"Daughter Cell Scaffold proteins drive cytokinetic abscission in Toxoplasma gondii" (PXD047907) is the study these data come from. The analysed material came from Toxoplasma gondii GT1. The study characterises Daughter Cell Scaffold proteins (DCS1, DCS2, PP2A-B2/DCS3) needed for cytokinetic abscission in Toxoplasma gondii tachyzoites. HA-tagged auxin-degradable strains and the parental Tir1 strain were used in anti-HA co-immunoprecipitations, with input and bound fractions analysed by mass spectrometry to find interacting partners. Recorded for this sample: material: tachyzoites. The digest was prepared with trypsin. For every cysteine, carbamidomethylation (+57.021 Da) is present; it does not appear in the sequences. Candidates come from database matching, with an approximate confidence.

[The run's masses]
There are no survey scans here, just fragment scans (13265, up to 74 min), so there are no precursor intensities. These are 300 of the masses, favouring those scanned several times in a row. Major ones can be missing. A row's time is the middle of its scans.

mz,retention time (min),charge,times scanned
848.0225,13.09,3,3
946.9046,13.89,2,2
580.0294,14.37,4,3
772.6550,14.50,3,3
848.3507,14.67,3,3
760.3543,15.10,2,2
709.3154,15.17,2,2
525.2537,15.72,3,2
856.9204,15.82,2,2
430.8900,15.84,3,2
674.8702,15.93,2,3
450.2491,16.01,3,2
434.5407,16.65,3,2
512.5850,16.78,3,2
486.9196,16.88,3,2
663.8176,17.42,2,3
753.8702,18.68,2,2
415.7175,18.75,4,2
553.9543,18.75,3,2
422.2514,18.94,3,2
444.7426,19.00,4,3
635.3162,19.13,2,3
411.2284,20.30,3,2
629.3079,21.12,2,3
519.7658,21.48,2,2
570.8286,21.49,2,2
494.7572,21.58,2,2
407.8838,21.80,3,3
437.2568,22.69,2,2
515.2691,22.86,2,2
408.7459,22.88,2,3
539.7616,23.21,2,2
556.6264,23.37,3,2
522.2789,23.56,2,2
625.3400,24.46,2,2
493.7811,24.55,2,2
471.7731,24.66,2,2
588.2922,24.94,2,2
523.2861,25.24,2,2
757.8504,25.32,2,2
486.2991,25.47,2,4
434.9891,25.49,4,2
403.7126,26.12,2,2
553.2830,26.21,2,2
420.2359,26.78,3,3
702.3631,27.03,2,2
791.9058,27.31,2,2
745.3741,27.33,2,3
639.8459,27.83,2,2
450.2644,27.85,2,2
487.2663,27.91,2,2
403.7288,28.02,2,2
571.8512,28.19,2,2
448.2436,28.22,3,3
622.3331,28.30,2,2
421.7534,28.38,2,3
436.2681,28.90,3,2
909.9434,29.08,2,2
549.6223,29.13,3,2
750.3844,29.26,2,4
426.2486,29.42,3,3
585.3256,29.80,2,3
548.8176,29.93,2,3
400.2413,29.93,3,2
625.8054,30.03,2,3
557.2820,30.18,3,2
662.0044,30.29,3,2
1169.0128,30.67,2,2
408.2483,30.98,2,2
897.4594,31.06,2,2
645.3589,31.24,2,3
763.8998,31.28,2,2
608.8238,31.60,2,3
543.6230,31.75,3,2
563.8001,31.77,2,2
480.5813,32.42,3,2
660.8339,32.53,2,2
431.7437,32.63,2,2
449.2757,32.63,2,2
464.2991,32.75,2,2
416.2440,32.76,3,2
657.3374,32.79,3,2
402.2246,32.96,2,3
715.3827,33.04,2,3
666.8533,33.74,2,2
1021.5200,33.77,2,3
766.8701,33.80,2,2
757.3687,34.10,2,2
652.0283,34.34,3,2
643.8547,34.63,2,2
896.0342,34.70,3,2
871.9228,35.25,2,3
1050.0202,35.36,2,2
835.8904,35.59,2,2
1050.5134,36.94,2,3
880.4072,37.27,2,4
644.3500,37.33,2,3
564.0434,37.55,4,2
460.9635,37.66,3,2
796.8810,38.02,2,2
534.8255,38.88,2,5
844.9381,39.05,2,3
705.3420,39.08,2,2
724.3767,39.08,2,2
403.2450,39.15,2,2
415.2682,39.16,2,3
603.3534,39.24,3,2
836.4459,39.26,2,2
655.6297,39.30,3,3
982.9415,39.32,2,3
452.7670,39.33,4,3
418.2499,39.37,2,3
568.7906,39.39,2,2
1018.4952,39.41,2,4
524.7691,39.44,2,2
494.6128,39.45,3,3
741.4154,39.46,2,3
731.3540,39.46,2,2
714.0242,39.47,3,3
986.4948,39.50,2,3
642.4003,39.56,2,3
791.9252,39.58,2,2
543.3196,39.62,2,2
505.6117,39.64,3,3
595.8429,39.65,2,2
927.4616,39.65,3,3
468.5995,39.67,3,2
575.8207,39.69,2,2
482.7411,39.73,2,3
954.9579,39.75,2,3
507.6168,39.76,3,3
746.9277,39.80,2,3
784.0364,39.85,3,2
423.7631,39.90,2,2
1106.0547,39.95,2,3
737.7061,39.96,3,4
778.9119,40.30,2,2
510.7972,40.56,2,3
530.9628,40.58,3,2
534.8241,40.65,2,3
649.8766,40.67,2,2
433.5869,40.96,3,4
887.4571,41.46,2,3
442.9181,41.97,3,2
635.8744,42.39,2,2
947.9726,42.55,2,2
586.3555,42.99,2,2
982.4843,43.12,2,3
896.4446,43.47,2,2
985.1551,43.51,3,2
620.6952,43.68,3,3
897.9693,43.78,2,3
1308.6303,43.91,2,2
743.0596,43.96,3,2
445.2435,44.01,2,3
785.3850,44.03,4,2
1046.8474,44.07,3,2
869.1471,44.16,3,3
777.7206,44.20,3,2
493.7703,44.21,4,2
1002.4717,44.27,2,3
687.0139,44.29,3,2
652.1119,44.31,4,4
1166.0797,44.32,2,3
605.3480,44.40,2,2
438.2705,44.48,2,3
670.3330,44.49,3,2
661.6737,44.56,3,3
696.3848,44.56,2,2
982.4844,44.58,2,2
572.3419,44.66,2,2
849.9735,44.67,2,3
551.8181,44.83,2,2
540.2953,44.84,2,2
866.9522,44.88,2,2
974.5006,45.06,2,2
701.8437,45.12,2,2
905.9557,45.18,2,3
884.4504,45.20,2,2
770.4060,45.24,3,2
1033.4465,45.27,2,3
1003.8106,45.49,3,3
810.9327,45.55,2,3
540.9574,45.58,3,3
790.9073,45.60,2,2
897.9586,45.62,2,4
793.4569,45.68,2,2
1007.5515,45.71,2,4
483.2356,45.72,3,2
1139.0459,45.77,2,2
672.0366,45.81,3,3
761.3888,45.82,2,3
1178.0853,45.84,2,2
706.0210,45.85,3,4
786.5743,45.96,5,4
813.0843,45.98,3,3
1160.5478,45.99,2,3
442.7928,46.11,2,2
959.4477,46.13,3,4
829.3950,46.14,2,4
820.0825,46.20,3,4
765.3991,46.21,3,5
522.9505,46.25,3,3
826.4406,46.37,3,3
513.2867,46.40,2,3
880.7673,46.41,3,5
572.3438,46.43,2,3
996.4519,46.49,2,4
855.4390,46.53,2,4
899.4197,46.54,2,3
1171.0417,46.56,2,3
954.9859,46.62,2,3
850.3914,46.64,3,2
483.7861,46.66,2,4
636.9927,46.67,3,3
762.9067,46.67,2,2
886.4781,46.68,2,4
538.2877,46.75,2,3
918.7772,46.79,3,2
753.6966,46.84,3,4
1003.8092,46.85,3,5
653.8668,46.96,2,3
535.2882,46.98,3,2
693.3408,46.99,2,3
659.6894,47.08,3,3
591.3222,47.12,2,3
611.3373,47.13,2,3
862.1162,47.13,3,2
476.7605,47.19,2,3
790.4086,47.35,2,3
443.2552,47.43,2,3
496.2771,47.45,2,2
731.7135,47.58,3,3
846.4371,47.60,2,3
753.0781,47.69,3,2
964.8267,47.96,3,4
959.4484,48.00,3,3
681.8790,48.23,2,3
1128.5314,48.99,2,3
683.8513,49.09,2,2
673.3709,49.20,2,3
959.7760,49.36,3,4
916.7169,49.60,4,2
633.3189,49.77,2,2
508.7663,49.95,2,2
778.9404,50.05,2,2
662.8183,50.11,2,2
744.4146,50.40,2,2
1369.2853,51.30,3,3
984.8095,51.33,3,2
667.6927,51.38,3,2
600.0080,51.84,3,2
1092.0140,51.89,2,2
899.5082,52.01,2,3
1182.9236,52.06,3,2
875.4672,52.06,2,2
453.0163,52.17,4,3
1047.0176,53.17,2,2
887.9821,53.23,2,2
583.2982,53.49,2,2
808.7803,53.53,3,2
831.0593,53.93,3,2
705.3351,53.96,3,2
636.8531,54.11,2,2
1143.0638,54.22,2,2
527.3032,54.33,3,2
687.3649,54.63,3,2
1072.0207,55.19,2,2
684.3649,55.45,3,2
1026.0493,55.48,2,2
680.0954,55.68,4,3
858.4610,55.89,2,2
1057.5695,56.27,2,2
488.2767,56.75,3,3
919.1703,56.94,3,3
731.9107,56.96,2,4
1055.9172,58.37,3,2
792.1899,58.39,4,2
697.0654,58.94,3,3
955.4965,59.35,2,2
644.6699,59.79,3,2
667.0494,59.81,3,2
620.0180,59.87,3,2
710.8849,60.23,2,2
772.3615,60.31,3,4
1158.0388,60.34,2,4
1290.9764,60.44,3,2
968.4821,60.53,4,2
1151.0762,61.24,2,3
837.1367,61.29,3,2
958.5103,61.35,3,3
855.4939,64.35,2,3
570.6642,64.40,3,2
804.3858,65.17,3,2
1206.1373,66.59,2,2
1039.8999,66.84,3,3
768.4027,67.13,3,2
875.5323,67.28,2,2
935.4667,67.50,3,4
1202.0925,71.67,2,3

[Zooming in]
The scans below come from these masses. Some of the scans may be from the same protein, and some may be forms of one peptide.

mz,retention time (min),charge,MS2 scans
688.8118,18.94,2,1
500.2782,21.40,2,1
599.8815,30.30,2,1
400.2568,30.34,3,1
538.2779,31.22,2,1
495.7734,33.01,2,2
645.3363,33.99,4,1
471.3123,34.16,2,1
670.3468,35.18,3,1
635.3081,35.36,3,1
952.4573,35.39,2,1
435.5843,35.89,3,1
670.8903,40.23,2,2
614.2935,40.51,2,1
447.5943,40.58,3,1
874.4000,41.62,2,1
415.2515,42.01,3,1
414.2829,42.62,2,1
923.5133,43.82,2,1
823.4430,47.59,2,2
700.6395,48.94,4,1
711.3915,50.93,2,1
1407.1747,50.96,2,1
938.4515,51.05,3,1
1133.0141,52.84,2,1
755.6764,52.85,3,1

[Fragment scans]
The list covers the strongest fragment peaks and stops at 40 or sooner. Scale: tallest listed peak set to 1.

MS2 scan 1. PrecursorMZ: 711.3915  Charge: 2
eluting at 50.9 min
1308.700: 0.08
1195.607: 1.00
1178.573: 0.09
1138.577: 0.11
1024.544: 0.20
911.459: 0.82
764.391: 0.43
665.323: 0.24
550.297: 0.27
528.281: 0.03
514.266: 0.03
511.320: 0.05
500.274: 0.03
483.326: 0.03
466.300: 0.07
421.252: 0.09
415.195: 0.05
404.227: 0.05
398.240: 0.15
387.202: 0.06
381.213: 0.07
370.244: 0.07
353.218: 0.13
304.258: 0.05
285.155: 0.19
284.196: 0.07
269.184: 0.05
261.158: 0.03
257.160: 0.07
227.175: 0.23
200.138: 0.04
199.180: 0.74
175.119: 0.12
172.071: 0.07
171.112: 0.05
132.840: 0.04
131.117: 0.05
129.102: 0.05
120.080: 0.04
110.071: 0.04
Interpreted peaks:
175.119 → y1
421.252 → y3
550.297 → y4
665.323 → y5
764.391 → y6
911.459 → y7
1024.544 → y8
1138.577 → y9
1195.607 → y10
1308.700 → y11
227.175 → b2
284.196 → b3
398.240 → b4
511.320 → b5
257.160 → y2-NH3
404.227 → y3-NH3
1178.573 → y10-NH3
381.213 → b4-NH3
199.180 → a2
370.244 → a4
483.326 → a5
171.112 → internal-IG
172.071 → internal-GN
261.158 → internal-LF
285.155 → internal-IGN
120.080 → imm(F)
Possible identities:
* IIGNLFVDEFVR | 0.99

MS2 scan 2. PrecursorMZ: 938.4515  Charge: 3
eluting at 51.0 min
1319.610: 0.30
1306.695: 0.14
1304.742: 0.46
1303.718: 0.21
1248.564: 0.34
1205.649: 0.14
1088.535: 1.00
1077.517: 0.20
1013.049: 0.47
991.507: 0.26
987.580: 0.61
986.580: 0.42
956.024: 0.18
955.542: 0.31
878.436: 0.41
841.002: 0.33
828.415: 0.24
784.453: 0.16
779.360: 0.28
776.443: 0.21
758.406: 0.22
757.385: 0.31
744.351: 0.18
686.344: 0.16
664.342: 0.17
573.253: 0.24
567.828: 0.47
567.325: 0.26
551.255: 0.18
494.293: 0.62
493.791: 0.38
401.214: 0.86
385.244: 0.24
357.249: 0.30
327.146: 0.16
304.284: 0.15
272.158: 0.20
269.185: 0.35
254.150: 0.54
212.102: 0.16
Interpreted peaks:
401.214 → y3
573.253 → y5
686.344 → y6
757.385 → y7
828.415 → y8
1088.535 → y10
1248.564 → y11
1319.610 → y12
272.158 → b3
385.244 → b4
254.150 → b3-H2O
357.249 → a4
Possible identities:
* VTAIPEGFTTFASTAACPYAAIGDPER | 0.90

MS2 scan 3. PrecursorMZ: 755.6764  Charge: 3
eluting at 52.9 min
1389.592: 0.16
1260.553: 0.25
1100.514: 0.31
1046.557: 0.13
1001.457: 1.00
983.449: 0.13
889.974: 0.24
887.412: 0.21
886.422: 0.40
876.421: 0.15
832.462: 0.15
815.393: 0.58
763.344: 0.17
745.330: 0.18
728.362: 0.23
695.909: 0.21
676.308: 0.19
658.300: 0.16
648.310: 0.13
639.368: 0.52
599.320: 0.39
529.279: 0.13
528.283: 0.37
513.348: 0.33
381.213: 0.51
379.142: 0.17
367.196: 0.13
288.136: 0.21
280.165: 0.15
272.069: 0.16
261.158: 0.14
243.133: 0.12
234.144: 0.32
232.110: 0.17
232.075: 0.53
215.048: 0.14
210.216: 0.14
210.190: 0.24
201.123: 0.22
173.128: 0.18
Interpreted peaks:
234.144 → y2
381.213 → y3
528.283 → y4
599.320 → y5
728.362 → y6
815.393 → y7
886.422 → y8
1001.457 → y9
1100.514 → y10
1260.553 → y11
1389.592 → y12
232.075 → b2
379.142 → b3
676.308 → b6
763.344 → b7
876.421 → b8
983.449 → y9-H2O
658.300 → b6-H2O
745.330 → b7-H2O
173.128 → internal-SL-CO
201.123 → internal-SL
243.133 → internal-IE
Possible identities:
* ACFPSLSIECVDASEAFFSK | 0.99

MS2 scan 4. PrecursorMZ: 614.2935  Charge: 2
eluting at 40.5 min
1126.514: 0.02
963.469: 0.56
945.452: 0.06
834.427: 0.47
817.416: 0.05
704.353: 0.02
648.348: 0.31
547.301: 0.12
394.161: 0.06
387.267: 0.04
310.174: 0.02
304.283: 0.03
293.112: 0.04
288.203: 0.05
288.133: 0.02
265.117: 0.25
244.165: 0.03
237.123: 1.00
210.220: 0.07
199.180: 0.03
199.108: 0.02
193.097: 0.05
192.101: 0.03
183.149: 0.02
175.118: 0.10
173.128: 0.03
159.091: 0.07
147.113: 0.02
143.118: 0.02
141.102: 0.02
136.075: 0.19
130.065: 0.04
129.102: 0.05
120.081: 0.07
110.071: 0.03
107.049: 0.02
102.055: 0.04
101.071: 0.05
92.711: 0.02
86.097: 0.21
Interpreted peaks:
175.118 → y1
288.203 → y2
387.267 → y3
547.301 → y4
648.348 → y5
834.427 → y6
963.469 → y7
265.117 → b2
394.161 → b3
945.452 → y7-H2O
237.123 → a2
288.133 → internal-WT
293.112 → internal-YE
86.097 → imm(L/I)
102.055 → imm(E)
136.075 → imm(Y)
159.091 → imm(W)
Possible identities:
* TYEWTCVLR | 0.99

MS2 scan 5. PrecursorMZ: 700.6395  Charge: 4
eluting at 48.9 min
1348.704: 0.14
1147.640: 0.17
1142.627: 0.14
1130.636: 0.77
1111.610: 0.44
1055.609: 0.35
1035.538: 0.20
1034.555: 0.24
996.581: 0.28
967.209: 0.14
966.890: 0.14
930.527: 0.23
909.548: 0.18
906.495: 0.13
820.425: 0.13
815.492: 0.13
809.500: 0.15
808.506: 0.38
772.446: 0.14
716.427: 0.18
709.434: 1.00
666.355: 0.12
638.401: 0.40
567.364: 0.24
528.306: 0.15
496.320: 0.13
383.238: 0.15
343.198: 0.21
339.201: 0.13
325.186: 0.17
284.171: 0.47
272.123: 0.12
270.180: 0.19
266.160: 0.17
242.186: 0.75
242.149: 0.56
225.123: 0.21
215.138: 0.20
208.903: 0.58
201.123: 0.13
Interpreted peaks:
284.171 → y2
383.238 → y3
496.320 → y4
567.364 → y5
638.401 → y6
709.434 → y7
808.506 → y8
909.548 → y9
996.581 → y10
1111.610 → y11
242.149 → b2
343.198 → b3
1034.555 → b10
1147.640 → b11
266.160 → y2-H2O
225.123 → b2-NH3
325.186 → b3-H2O
1130.636 → b11-NH3
201.123 → internal-LS
215.138 → internal-TL
270.180 → internal-LVG
272.123 → internal-VGD
Possible identities:
* IQTLVGDAHVLGALSGGVDSTVAAALVHK | 0.99

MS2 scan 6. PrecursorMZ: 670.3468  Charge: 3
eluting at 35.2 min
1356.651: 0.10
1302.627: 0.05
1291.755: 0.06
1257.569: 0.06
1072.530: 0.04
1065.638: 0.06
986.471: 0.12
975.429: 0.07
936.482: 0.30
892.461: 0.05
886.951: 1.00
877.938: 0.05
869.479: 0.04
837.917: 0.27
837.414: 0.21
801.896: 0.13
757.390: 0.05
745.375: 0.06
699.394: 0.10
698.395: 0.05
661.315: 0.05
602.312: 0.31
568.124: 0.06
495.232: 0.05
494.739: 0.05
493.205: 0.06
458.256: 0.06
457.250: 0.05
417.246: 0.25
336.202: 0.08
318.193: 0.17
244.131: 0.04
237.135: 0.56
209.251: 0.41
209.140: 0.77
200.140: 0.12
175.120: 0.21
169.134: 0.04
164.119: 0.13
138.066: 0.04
Interpreted peaks:
175.120 → y1
417.246 → y3
661.315 → y5
602.312 → y9++
801.896 → y13++
837.414 → y14++
886.951 → y15++
936.482 → y16++
237.135 → b2
336.202 → b3
986.471 → y7-NH3
877.938 → y15-H2O++
318.193 → b3-H2O
209.140 → a2
837.917 → y14++ 13C
Possible identities:
* HVVANGLDTVWREDLER | 0.99

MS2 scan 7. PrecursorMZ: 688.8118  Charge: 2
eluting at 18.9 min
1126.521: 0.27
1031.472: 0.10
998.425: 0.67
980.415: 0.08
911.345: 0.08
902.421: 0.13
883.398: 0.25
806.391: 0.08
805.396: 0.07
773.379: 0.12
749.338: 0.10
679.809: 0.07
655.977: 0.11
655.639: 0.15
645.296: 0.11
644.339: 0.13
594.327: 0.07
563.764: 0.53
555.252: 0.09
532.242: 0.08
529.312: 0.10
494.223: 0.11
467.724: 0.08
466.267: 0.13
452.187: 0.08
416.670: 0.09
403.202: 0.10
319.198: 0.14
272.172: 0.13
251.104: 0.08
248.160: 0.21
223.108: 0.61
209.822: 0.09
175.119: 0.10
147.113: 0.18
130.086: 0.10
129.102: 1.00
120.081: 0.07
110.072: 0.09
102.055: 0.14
Interpreted peaks:
147.113 → y1
248.160 → y2
319.198 → y3
466.267 → y4
594.327 → y5
883.398 → y7
998.425 → y8
1126.521 → y9
563.764 → y9++
645.296 → y10++
251.104 → b2
494.223 → b4
129.102 → y1-H2O
130.086 → y1-NH3
980.415 → y8-H2O
555.252 → y9-NH3++
223.108 → a2
679.809 → precursor-H2O++
102.055 → imm(E)
120.081 → imm(F)
Possible identities:
* SYKDCEQFATK | 0.99

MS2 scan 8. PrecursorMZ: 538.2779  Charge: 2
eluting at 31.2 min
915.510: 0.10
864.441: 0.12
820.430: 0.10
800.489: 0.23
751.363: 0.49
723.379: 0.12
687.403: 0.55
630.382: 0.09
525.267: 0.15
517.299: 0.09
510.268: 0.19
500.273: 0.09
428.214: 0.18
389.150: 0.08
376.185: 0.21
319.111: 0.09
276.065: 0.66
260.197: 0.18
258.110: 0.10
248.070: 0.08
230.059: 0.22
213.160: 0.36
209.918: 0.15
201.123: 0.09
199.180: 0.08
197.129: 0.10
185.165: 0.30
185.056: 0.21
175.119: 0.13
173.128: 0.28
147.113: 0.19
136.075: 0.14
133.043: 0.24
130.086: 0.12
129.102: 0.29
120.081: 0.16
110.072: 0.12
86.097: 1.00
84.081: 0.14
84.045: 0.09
Interpreted peaks:
147.113 → y1
260.197 → y2
517.299 → y4
630.382 → y5
687.403 → y6
800.489 → y7
915.510 → y8
276.065 → b2
389.150 → b3
129.102 → y1-H2O
130.086 → y1-NH3
500.273 → y4-NH3
133.043 → a1
248.070 → a2
258.110 → internal-QE
428.214 → internal-GLQE
84.045 → imm(E-H2O)
84.081 → imm(K-NH3)
86.097 → imm(L/I)
Possible identities:
* CDIGLQEIK | 0.99

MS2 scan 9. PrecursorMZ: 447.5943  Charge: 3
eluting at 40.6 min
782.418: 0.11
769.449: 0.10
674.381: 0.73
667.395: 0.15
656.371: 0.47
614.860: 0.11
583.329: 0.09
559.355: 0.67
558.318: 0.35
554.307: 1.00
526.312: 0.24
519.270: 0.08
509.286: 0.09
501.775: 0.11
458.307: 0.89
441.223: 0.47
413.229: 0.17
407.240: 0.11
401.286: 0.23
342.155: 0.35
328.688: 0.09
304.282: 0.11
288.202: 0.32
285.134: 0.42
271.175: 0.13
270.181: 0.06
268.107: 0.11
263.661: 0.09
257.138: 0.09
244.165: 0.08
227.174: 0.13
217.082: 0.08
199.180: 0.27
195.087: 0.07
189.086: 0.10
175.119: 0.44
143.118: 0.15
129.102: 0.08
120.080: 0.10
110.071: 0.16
Interpreted peaks:
175.119 → y1
288.202 → y2
401.286 → y3
458.307 → y4
559.355 → y5
674.381 → y6
285.134 → b2
342.155 → b3
441.223 → b4
554.307 → b5
667.395 → b6
782.418 → b7
271.175 → y2-NH3
656.371 → y6-H2O
328.688 → y6-H2O++
769.449 → y7-H2O
257.138 → a2
413.229 → a4
526.312 → a5
189.086 → internal-DT-CO
195.087 → internal-HG
199.180 → internal-LI-CO
217.082 → internal-DT
227.174 → internal-LI
270.181 → internal-GVL
407.240 → internal-HGVL
110.071 → imm(H)
120.080 → imm(F)
Possible identities:
* FHGVLIDTGLLR | 0.99

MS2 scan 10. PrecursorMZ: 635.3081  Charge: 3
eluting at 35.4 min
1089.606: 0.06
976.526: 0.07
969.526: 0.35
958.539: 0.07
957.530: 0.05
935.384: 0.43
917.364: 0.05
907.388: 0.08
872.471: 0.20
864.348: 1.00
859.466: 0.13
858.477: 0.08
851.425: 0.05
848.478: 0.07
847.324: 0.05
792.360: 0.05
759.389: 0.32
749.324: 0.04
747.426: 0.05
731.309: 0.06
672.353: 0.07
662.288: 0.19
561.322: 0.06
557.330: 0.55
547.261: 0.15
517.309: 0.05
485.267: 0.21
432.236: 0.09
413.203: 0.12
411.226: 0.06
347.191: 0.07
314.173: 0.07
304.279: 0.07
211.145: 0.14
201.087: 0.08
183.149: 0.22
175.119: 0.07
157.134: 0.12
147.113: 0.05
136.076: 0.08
Interpreted peaks:
147.113 → y1
347.191 → y3
557.330 → y5
672.353 → y6
759.389 → y7
872.471 → y8
969.526 → y9
485.267 → y9++
432.236 → b4
547.261 → b5
662.288 → b6
749.324 → b7
864.348 → b8
935.384 → b9
731.309 → b7-H2O
847.324 → b8-NH3
917.364 → b9-H2O
907.388 → a9
183.149 → internal-PL-CO
201.087 → internal-AE
211.145 → internal-PL
314.173 → internal-LAE
411.226 → internal-PLAE
413.203 → internal-PLSD
Possible identities:
* RGFADDSDAPLSDPLAEK | 0.99

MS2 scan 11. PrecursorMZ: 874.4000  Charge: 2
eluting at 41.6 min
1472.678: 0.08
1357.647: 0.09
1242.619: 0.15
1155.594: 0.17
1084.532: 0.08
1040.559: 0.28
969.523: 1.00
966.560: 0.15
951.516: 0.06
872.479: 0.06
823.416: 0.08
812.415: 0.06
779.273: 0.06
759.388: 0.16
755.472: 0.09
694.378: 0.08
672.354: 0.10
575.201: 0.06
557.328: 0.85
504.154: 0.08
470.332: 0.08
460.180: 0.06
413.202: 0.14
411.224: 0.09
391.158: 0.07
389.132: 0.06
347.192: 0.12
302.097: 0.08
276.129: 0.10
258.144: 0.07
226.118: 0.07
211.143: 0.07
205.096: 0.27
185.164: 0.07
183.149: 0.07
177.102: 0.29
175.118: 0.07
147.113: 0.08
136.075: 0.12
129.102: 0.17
Compared with scan 10, this peptide measures about 156.12 Da lighter. Shared peaks include scan 10's y1, y3, y5, y6, y7 and y9.
Interpreted peaks:
147.113 → y1
347.192 → y3
557.328 → y5
672.354 → y6
759.388 → y7
969.523 → y9
1040.559 → y10
1155.594 → y11
1242.619 → y12
1357.647 → y13
205.096 → b2
391.158 → b4
129.102 → y1-H2O
258.144 → y2-H2O
951.516 → y9-H2O
177.102 → a2
183.149 → internal-PL-CO
211.143 → internal-PL
302.097 → internal-ADD
389.132 → internal-ADDS
411.224 → internal-PLAE
413.202 → internal-PLSD
Possible identities:
* GFADDSDAPLSDPLAEK | 0.99

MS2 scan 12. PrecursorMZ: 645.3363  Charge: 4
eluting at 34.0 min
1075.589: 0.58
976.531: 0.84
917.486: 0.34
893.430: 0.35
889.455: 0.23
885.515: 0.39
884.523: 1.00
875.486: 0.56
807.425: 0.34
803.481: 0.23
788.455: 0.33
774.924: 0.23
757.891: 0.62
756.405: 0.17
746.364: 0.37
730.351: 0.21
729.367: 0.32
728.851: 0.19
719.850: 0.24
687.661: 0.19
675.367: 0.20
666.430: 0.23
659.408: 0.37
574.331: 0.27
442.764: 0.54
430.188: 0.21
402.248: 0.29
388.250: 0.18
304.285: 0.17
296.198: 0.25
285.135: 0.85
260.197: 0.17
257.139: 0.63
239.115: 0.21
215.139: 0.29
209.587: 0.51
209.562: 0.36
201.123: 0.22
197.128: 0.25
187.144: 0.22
Interpreted peaks:
260.197 → y2
187.144 → y3++
659.408 → y6
884.523 → y8
442.764 → y8++
774.924 → y14++
285.135 → b2
746.364 → b6
893.430 → b7
728.851 → b12++
430.188 → b3-H2O
719.850 → b12-H2O++
257.139 → a2
Possible identities:
* HFYGLQFHPEVTHTPQGTQLLK | 0.90

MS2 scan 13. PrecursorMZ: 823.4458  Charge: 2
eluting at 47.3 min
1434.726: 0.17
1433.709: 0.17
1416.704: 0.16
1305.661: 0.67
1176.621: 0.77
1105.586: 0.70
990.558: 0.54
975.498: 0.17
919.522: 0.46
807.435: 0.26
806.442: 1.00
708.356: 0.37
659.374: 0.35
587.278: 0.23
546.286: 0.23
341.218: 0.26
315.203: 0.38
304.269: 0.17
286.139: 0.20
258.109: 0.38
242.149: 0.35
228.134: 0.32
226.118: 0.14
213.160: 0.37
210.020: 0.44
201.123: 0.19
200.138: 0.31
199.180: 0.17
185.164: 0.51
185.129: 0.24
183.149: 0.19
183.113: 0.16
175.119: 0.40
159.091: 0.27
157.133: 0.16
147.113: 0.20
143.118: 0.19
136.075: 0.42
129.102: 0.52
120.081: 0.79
Interpreted peaks:
175.119 → y1
546.286 → y4
659.374 → y5
806.442 → y6
919.522 → y7
990.558 → y8
1105.586 → y9
1176.621 → y10
1305.661 → y11
1433.709 → y12
213.160 → b2
341.218 → b3
1416.704 → y12-NH3
708.356 → y12-H2O++
185.164 → a2
157.133 → internal-AI-CO
185.129 → internal-AI
242.149 → internal-LQ
258.109 → internal-QE
120.081 → imm(F)
Possible identities:
* VLQEADAIFIEEIR | 0.99

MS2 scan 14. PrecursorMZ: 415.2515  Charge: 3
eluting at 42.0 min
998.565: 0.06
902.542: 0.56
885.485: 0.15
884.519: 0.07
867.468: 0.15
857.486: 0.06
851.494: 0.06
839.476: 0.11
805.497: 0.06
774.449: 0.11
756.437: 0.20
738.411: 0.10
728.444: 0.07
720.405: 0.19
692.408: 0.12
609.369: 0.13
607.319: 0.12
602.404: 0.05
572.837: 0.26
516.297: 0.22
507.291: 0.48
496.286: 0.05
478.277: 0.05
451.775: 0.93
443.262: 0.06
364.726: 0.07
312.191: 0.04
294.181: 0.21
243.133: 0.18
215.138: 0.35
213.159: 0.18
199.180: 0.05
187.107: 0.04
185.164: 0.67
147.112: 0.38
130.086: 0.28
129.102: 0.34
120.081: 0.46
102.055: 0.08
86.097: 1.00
Interpreted peaks:
147.112 → y1
294.181 → y2
692.408 → y5
805.497 → y6
902.542 → y7
451.775 → y7++
516.297 → y8++
572.837 → y9++
213.159 → b2
129.102 → y1-H2O
130.086 → y1-NH3
443.262 → y7-NH3++
507.291 → y8-H2O++
185.164 → a2
215.138 → internal-LE-CO
243.133 → internal-LE
496.286 → internal-EPLR
609.369 → internal-PLREL
756.437 → internal-PLRELF
86.097 → imm(L/I)
102.055 → imm(E)
120.081 → imm(F)
Possible identities:
* VLEPLRELFK | 0.99

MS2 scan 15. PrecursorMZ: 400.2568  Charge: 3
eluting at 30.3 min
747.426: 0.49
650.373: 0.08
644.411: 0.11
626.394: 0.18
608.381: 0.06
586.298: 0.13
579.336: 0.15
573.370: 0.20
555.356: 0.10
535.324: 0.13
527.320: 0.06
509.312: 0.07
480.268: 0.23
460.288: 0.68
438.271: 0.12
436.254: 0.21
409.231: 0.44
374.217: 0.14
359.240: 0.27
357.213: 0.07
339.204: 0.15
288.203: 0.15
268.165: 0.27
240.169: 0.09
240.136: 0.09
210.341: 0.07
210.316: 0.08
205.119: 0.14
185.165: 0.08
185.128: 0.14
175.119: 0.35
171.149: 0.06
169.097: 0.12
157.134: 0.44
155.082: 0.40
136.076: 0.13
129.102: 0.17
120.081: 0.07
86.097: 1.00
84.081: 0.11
Interpreted peaks:
175.119 → y1
288.203 → y2
359.240 → y3
460.288 → y4
573.370 → y5
644.411 → y6
357.213 → b3
555.356 → b5
626.394 → b6
240.136 → b2-H2O
339.204 → b3-H2O
438.271 → b4-H2O
608.381 → b6-H2O
84.081 → imm(K-NH3)
86.097 → imm(L/I)
Possible identities:
* EKVVVALTAIR | 0.99
Looks chimeric with: ALPGIPAVAPHR, charge 3, m/z 400.24; its peaks: b2 185.128, y3 409.231, y4 480.268, y5 579.336, y6 650.373, y7 747.426

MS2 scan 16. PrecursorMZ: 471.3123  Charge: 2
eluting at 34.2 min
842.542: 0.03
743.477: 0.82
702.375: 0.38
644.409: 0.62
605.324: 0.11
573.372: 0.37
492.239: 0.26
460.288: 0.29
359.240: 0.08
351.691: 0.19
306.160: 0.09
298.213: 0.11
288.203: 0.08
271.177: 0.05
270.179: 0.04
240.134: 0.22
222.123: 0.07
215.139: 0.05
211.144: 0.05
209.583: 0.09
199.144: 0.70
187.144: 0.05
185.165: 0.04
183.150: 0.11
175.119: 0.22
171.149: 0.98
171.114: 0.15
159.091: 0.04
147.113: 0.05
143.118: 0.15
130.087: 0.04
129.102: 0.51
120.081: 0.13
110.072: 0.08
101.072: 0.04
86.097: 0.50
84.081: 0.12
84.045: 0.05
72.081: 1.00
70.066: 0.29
Relative to scan 15, the neutral mass is about 257.14 Da lighter. Recurring here: that scan's y1, y2, y3, y4, y5 and y6. Shifted by that mass: scan 15's b5 to 298.213 (b3 here).
Interpreted peaks:
175.119 → y1
288.203 → y2
359.240 → y3
460.288 → y4
573.372 → y5
644.409 → y6
743.477 → y7
842.542 → y8
199.144 → b2
298.213 → b3
271.177 → y2-NH3
171.149 → a2
143.118 → internal-VA-CO
171.114 → internal-VA
187.144 → internal-LT-CO
215.139 → internal-LT
270.179 → internal-VVA
72.081 → imm(V)
86.097 → imm(L/I)
Possible identities:
* VVVALTAIR | 0.99

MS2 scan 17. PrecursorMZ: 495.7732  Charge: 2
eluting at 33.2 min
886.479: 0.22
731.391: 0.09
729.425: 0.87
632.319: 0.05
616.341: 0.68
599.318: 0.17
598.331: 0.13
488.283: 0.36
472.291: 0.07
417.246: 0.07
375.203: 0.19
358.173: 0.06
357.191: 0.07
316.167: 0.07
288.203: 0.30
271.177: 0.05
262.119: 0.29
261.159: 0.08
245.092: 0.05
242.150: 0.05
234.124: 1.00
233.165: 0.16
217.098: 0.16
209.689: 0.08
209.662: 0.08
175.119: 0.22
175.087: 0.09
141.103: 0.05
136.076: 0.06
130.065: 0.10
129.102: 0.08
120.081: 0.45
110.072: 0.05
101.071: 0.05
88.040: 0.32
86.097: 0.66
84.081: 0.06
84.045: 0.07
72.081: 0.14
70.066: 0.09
Interpreted peaks:
175.119 → y1
288.203 → y2
417.246 → y3
488.283 → y4
616.341 → y5
729.425 → y6
262.119 → b2
375.203 → b3
271.177 → y2-NH3
598.331 → y5-H2O
599.318 → y5-NH3
245.092 → b2-NH3
357.191 → b3-H2O
358.173 → b3-NH3
234.124 → a2
233.165 → internal-FL-CO
242.150 → internal-LQ
261.159 → internal-FL
84.045 → imm(E-H2O)
86.097 → imm(L/I)
101.071 → imm(Q)
120.081 → imm(F)
Possible identities:
* NFLQAEIR | 0.99

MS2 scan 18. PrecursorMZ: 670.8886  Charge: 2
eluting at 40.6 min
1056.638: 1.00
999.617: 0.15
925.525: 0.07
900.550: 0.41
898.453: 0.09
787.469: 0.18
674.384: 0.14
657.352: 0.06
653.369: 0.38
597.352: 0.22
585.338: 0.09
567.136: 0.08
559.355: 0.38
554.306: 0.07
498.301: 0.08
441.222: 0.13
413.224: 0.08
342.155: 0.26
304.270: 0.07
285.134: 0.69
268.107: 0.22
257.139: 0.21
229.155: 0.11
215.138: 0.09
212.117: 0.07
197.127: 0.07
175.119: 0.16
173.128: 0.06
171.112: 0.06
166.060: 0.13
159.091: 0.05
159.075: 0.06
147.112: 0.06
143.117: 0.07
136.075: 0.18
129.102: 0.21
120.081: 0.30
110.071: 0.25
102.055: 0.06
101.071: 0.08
The same neutral mass as scan 9, in a different charge state and at about the same time. The peaks in common include that scan's b2, b3, b4, b5, y1, y5 and y6.
Interpreted peaks:
175.119 → y1
559.355 → y5
674.384 → y6
787.469 → y7
900.550 → y8
999.617 → y9
1056.638 → y10
597.352 → y11++
285.134 → b2
342.155 → b3
441.222 → b4
554.306 → b5
657.352 → y6-NH3
257.139 → a2
143.117 → internal-GL-CO
159.075 → internal-TG
171.112 → internal-GL
110.071 → imm(H)
120.081 → imm(F)
Possible identities:
* FHGVLIDTGLLR | 0.99

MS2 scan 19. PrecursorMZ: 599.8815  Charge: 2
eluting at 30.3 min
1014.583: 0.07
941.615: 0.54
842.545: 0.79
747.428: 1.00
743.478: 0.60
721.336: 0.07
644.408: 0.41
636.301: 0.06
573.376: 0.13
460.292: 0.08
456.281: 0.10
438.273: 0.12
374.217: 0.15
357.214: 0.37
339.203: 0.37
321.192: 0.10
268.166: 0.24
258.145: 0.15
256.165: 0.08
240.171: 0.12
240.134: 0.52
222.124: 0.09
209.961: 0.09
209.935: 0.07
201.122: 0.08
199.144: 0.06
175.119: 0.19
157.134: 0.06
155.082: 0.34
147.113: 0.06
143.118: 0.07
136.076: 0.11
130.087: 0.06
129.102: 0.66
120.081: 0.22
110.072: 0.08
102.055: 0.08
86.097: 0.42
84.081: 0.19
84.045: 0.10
Same neutral mass as scan 15, at another charge and at about the same time. Shared peaks include scan 15's b3, y1, y4, y5 and y6.
Interpreted peaks:
175.119 → y1
460.292 → y4
573.376 → y5
644.408 → y6
743.478 → y7
842.545 → y8
941.615 → y9
258.145 → b2
357.214 → b3
456.281 → b4
240.134 → b2-H2O
339.203 → b3-H2O
438.273 → b4-H2O
102.055 → a1
199.144 → internal-VV
84.045 → imm(E-H2O)
84.081 → imm(K-NH3)
86.097 → imm(L/I)
Possible identities:
* EKVVVALTAIR | 0.99

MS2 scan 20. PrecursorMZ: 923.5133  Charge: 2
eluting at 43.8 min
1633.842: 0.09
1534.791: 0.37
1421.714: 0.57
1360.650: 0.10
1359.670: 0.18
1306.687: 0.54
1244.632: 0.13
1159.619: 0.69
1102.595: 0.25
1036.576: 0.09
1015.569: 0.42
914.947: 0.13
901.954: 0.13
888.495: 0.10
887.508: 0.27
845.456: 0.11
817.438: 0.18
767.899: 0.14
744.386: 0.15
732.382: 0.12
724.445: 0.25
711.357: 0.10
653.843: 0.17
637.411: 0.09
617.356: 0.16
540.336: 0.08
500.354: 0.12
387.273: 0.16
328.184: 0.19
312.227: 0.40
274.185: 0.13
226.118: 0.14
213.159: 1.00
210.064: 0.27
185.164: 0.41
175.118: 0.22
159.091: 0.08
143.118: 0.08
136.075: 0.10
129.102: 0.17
Interpreted peaks:
175.118 → y1
274.185 → y2
387.273 → y3
500.354 → y4
637.411 → y5
724.445 → y6
887.508 → y7
1015.569 → y8
1102.595 → y9
1159.619 → y10
1306.687 → y11
653.843 → y11++
1421.714 → y12
711.357 → y12++
1534.791 → y13
767.899 → y13++
817.438 → y14++
213.159 → b2
312.227 → b3
540.336 → b5
185.164 → a2
328.184 → internal-VLD
136.075 → imm(Y)
Possible identities:
* VLVLDFGSQYSHLIVR | 0.99

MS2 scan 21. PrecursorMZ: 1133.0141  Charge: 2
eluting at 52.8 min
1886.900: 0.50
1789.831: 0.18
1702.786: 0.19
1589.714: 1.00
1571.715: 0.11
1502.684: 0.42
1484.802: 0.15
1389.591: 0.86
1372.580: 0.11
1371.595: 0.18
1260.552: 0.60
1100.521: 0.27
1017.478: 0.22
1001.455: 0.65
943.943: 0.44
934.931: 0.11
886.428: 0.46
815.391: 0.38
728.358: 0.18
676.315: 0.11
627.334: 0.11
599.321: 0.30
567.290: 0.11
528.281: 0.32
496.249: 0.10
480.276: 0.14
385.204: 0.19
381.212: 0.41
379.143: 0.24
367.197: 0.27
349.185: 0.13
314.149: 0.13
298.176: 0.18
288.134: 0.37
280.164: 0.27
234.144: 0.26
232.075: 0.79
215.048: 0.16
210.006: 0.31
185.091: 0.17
Same neutral mass as scan 3, at another charge and at about the same time. Shared peaks include that scan's y5, y6, y7, y8, y9, y10, y11 and y12.
Interpreted peaks:
234.144 → y2
381.212 → y3
528.281 → y4
599.321 → y5
728.358 → y6
815.391 → y7
886.428 → y8
1001.455 → y9
1100.521 → y10
1260.552 → y11
1389.591 → y12
1502.684 → y13
1589.714 → y14
1702.786 → y15
1789.831 → y16
943.943 → y17++
1017.478 → y18++
232.075 → b2
379.143 → b3
676.315 → b6
1371.595 → y12-H2O
1372.580 → y12-NH3
1571.715 → y14-H2O
934.931 → y17-H2O++
185.091 → internal-PS
280.164 → internal-PSL-H2O
298.176 → internal-PSL
627.334 → internal-PSLSIE
Possible identities:
* ACFPSLSIECVDASEAFFSK | 0.99

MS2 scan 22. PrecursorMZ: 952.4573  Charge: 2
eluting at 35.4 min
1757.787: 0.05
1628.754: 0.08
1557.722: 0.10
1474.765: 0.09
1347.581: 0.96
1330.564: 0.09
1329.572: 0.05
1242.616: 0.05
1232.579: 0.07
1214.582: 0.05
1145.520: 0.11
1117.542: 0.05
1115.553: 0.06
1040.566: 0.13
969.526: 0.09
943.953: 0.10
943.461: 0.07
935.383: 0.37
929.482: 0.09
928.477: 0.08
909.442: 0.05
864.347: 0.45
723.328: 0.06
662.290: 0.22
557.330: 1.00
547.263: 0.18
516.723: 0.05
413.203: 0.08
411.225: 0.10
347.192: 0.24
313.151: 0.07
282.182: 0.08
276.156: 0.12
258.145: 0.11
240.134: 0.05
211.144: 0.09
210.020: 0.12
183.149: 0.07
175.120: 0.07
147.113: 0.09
Same neutral mass as scan 10, at another charge and at about the same time. The peaks in common include that scan's b5, b6, b8, b9, y1, y3, y5 and y9.
Interpreted peaks:
147.113 → y1
276.156 → y2
347.192 → y3
557.330 → y5
969.526 → y9
1040.566 → y10
1242.616 → y12
547.263 → b5
662.290 → b6
864.347 → b8
935.383 → b9
516.723 → b10++
1145.520 → b11
1347.581 → b13
1557.722 → b15
1628.754 → b16
1757.787 → b17
258.145 → y2-H2O
1329.572 → b13-H2O
1330.564 → b13-NH3
183.149 → internal-PL-CO
211.144 → internal-PL
282.182 → internal-APL
411.225 → internal-PLAE
413.203 → internal-PLSD
Possible identities:
* RGFADDSDAPLSDPLAEK | 0.99

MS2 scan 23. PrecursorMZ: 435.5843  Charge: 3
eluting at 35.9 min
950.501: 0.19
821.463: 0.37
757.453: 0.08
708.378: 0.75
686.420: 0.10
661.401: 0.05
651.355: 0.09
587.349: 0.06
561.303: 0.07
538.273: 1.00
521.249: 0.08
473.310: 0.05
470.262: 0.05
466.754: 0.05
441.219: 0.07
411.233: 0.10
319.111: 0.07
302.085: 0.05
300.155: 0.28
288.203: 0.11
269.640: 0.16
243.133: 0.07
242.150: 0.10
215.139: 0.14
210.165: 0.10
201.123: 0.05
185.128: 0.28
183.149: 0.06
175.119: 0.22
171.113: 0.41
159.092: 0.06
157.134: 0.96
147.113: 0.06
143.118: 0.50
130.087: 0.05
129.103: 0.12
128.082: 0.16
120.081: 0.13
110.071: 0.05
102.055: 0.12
Interpreted peaks:
175.119 → y1
441.219 → y3
538.273 → y4
269.640 → y4++
651.355 → y5
708.378 → y6
821.463 → y7
411.233 → y7++
950.501 → y8
185.128 → b2
242.150 → b3
521.249 → y4-NH3
466.754 → y8-H2O++
157.134 → a2
143.118 → internal-LG-CO
171.113 → internal-LG
215.139 → internal-LE-CO
243.133 → internal-LE
300.155 → internal-GLE
102.055 → imm(E)
110.071 → imm(H)
Possible identities:
* ALGLELGLPHER | 0.99
Looks chimeric with: IAVDAILR, charge 2, m/z 435.78; its peaks: y2 288.203, b5 470.262, y5 587.349, y6 686.420, y7 757.453

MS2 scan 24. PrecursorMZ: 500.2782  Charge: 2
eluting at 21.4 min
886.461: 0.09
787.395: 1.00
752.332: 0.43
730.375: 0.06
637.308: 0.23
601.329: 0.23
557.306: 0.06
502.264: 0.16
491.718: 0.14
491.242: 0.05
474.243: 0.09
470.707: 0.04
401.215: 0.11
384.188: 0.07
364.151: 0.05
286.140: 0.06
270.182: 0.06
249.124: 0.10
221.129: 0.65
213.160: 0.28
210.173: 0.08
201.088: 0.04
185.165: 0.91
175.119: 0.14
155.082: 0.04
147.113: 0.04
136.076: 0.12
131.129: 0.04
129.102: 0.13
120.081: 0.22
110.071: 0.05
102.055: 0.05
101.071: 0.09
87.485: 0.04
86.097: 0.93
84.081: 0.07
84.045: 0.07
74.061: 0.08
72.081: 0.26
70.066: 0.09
Interpreted peaks:
175.119 → y1
401.215 → y3
502.264 → y4
601.329 → y5
730.375 → y6
787.395 → y7
886.461 → y8
213.160 → b2
270.182 → b3
384.188 → y3-NH3
185.165 → a2
286.140 → internal-VGE
70.066 → imm(P)
72.081 → imm(V)
74.061 → imm(T)
84.045 → imm(E-H2O)
86.097 → imm(L/I)
102.055 → imm(E)
Possible identities:
* IVGEVTPER | 0.99

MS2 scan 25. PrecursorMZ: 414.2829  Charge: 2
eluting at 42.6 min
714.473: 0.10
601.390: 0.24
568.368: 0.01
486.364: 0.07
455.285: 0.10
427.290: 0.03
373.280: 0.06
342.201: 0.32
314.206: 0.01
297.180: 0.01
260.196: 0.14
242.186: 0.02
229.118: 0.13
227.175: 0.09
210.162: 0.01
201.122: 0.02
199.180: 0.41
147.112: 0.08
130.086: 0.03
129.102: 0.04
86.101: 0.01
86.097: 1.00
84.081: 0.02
Interpreted peaks:
147.112 → y1
260.196 → y2
373.280 → y3
486.364 → y4
601.390 → y5
714.473 → y6
227.175 → b2
342.201 → b3
455.285 → b4
568.368 → b5
129.102 → y1-H2O
130.086 → y1-NH3
242.186 → y2-H2O
199.180 → a2
314.206 → a3
427.290 → a4
201.122 → internal-LD-CO
229.118 → internal-LD
84.081 → imm(K-NH3)
86.097 → imm(L/I)
Possible identities:
* LLDLLIK | 0.98

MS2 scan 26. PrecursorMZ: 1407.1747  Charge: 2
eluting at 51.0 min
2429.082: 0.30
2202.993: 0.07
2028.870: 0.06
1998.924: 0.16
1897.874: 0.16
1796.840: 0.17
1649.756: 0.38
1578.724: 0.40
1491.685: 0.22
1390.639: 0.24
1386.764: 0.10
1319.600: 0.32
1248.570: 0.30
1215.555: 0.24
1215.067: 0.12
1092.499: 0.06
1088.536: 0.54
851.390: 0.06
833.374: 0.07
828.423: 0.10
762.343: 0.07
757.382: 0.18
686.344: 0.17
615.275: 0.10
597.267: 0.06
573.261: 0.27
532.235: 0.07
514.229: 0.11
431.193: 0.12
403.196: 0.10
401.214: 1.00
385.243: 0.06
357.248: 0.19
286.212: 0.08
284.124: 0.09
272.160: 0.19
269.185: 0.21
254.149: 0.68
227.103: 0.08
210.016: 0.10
Same neutral mass as scan 2, in a different charge state and at about the same time. Shared peaks include scan 2's y3, y5, y6, y7, y8, y10, y11 and y12.
Interpreted peaks:
401.214 → y3
573.261 → y5
686.344 → y6
757.382 → y7
828.423 → y8
1088.536 → y10
1248.570 → y11
1319.600 → y12
1390.639 → y13
1491.685 → y14
1578.724 → y15
1649.756 → y16
1796.840 → y17
1897.874 → y18
1998.924 → y19
2202.993 → y21
2429.082 → y23
1215.067 → y23++
272.160 → b3
385.243 → b4
254.149 → b3-H2O
357.248 → a4
227.103 → internal-PE
284.124 → internal-PEG
403.196 → internal-PYAA
431.193 → internal-PEGF
532.235 → internal-PEGFT
Possible identities:
* VTAIPEGFTTFASTAACPYAAIGDPER | 0.99

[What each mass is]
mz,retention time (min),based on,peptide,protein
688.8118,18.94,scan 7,SYKDCEQFATK,Uncharacterized protein (A0A125YGS8)
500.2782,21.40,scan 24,IVGEVTPER,GMP synthase [glutamine-hydrolyzing] (S7WIM0)
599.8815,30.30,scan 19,EKVVVALTAIR,Ribosomal protein RPS18 (A0A125YQT9)
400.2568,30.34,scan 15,EKVVVALTAIR,Ribosomal protein RPS18 (A0A125YQT9)
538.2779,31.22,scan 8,CDIGLQEIK,GMP synthase [glutamine-hydrolyzing] (S7WIM0)
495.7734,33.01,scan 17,NFLQAEIR,GMP synthase [glutamine-hydrolyzing] (S7WIM0)
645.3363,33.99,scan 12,HFYGLQFHPEVTHTPQGTQLLK,GMP synthase [glutamine-hydrolyzing] (S7WIM0)
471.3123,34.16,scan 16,VVVALTAIR,Ribosomal protein RPS18 (A0A125YQT9)
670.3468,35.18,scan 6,HVVANGLDTVWREDLER,Ribosomal protein RPS18 (A0A125YQT9)
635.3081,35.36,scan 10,RGFADDSDAPLSDPLAEK,Uncharacterized protein (A0A125YGS8)
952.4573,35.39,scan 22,RGFADDSDAPLSDPLAEK,Uncharacterized protein (A0A125YGS8)
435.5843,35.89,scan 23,ALGLELGLPHER,GMP synthase [glutamine-hydrolyzing] (S7WIM0)
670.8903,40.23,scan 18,FHGVLIDTGLLR,GMP synthase [glutamine-hydrolyzing] (S7WIM0)
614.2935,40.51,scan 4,TYEWTCVLR,GMP synthase [glutamine-hydrolyzing] (S7WIM0)
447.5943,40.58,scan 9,FHGVLIDTGLLR,GMP synthase [glutamine-hydrolyzing] (S7WIM0)
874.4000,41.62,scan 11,GFADDSDAPLSDPLAEK,Uncharacterized protein (A0A125YGS8)
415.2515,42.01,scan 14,VLEPLRELFK,GMP synthase [glutamine-hydrolyzing] (S7WIM0)
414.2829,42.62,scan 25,LLDLLIK,Uncharacterized protein (A0A125YGS8)
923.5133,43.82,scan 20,VLVLDFGSQYSHLIVR,GMP synthase [glutamine-hydrolyzing] (S7WIM0)
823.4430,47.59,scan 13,VLQEADAIFIEEIR,GMP synthase [glutamine-hydrolyzing] (S7WIM0)
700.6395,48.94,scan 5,IQTLVGDAHVLGALSGGVDSTVAAALVHK,GMP synthase [glutamine-hydrolyzing] (S7WIM0)
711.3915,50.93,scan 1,IIGNLFVDEFVR,GMP synthase [glutamine-hydrolyzing] (S7WIM0)
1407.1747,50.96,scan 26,VTAIPEGFTTFASTAACPYAAIGDPER,GMP synthase [glutamine-hydrolyzing] (S7WIM0)
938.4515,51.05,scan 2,VTAIPEGFTTFASTAACPYAAIGDPER,GMP synthase [glutamine-hydrolyzing] (S7WIM0)
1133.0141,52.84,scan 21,ACFPSLSIECVDASEAFFSK,GMP synthase [glutamine-hydrolyzing] (S7WIM0)
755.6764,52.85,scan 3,ACFPSLSIECVDASEAFFSK,GMP synthase [glutamine-hydrolyzing] (S7WIM0)

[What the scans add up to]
- Scans 1, 2, 3, 4, 5, 8, 9, 12, 13, 14, 17, 18, 20, 21, 23, 24 and 26: 14 peptides of GMP synthase [glutamine-hydrolyzing] (TGGT1_230450, S7WIM0). These scans cover residues 23-38, 52-60, 187-235, 252-259, 261-289, 295-306, 319-338, 351-362, 415-424, 429-440, 455-463, 466-479 and 509-517 of its 569 residues.
- Scans 6, 15, 16 and 19: 3 peptides of Ribosomal protein RPS18 (TGGT1_225080, A0A125YQT9). These scans cover residues 26-36 and 99-115 of its 156 residues.
- Scans 7, 10, 11, 22 and 25: 4 peptides of Uncharacterized protein (TGGT1_226980, A0A125YGS8). These scans cover residues 40-57, 120-130 and 148-154 of its 227 residues.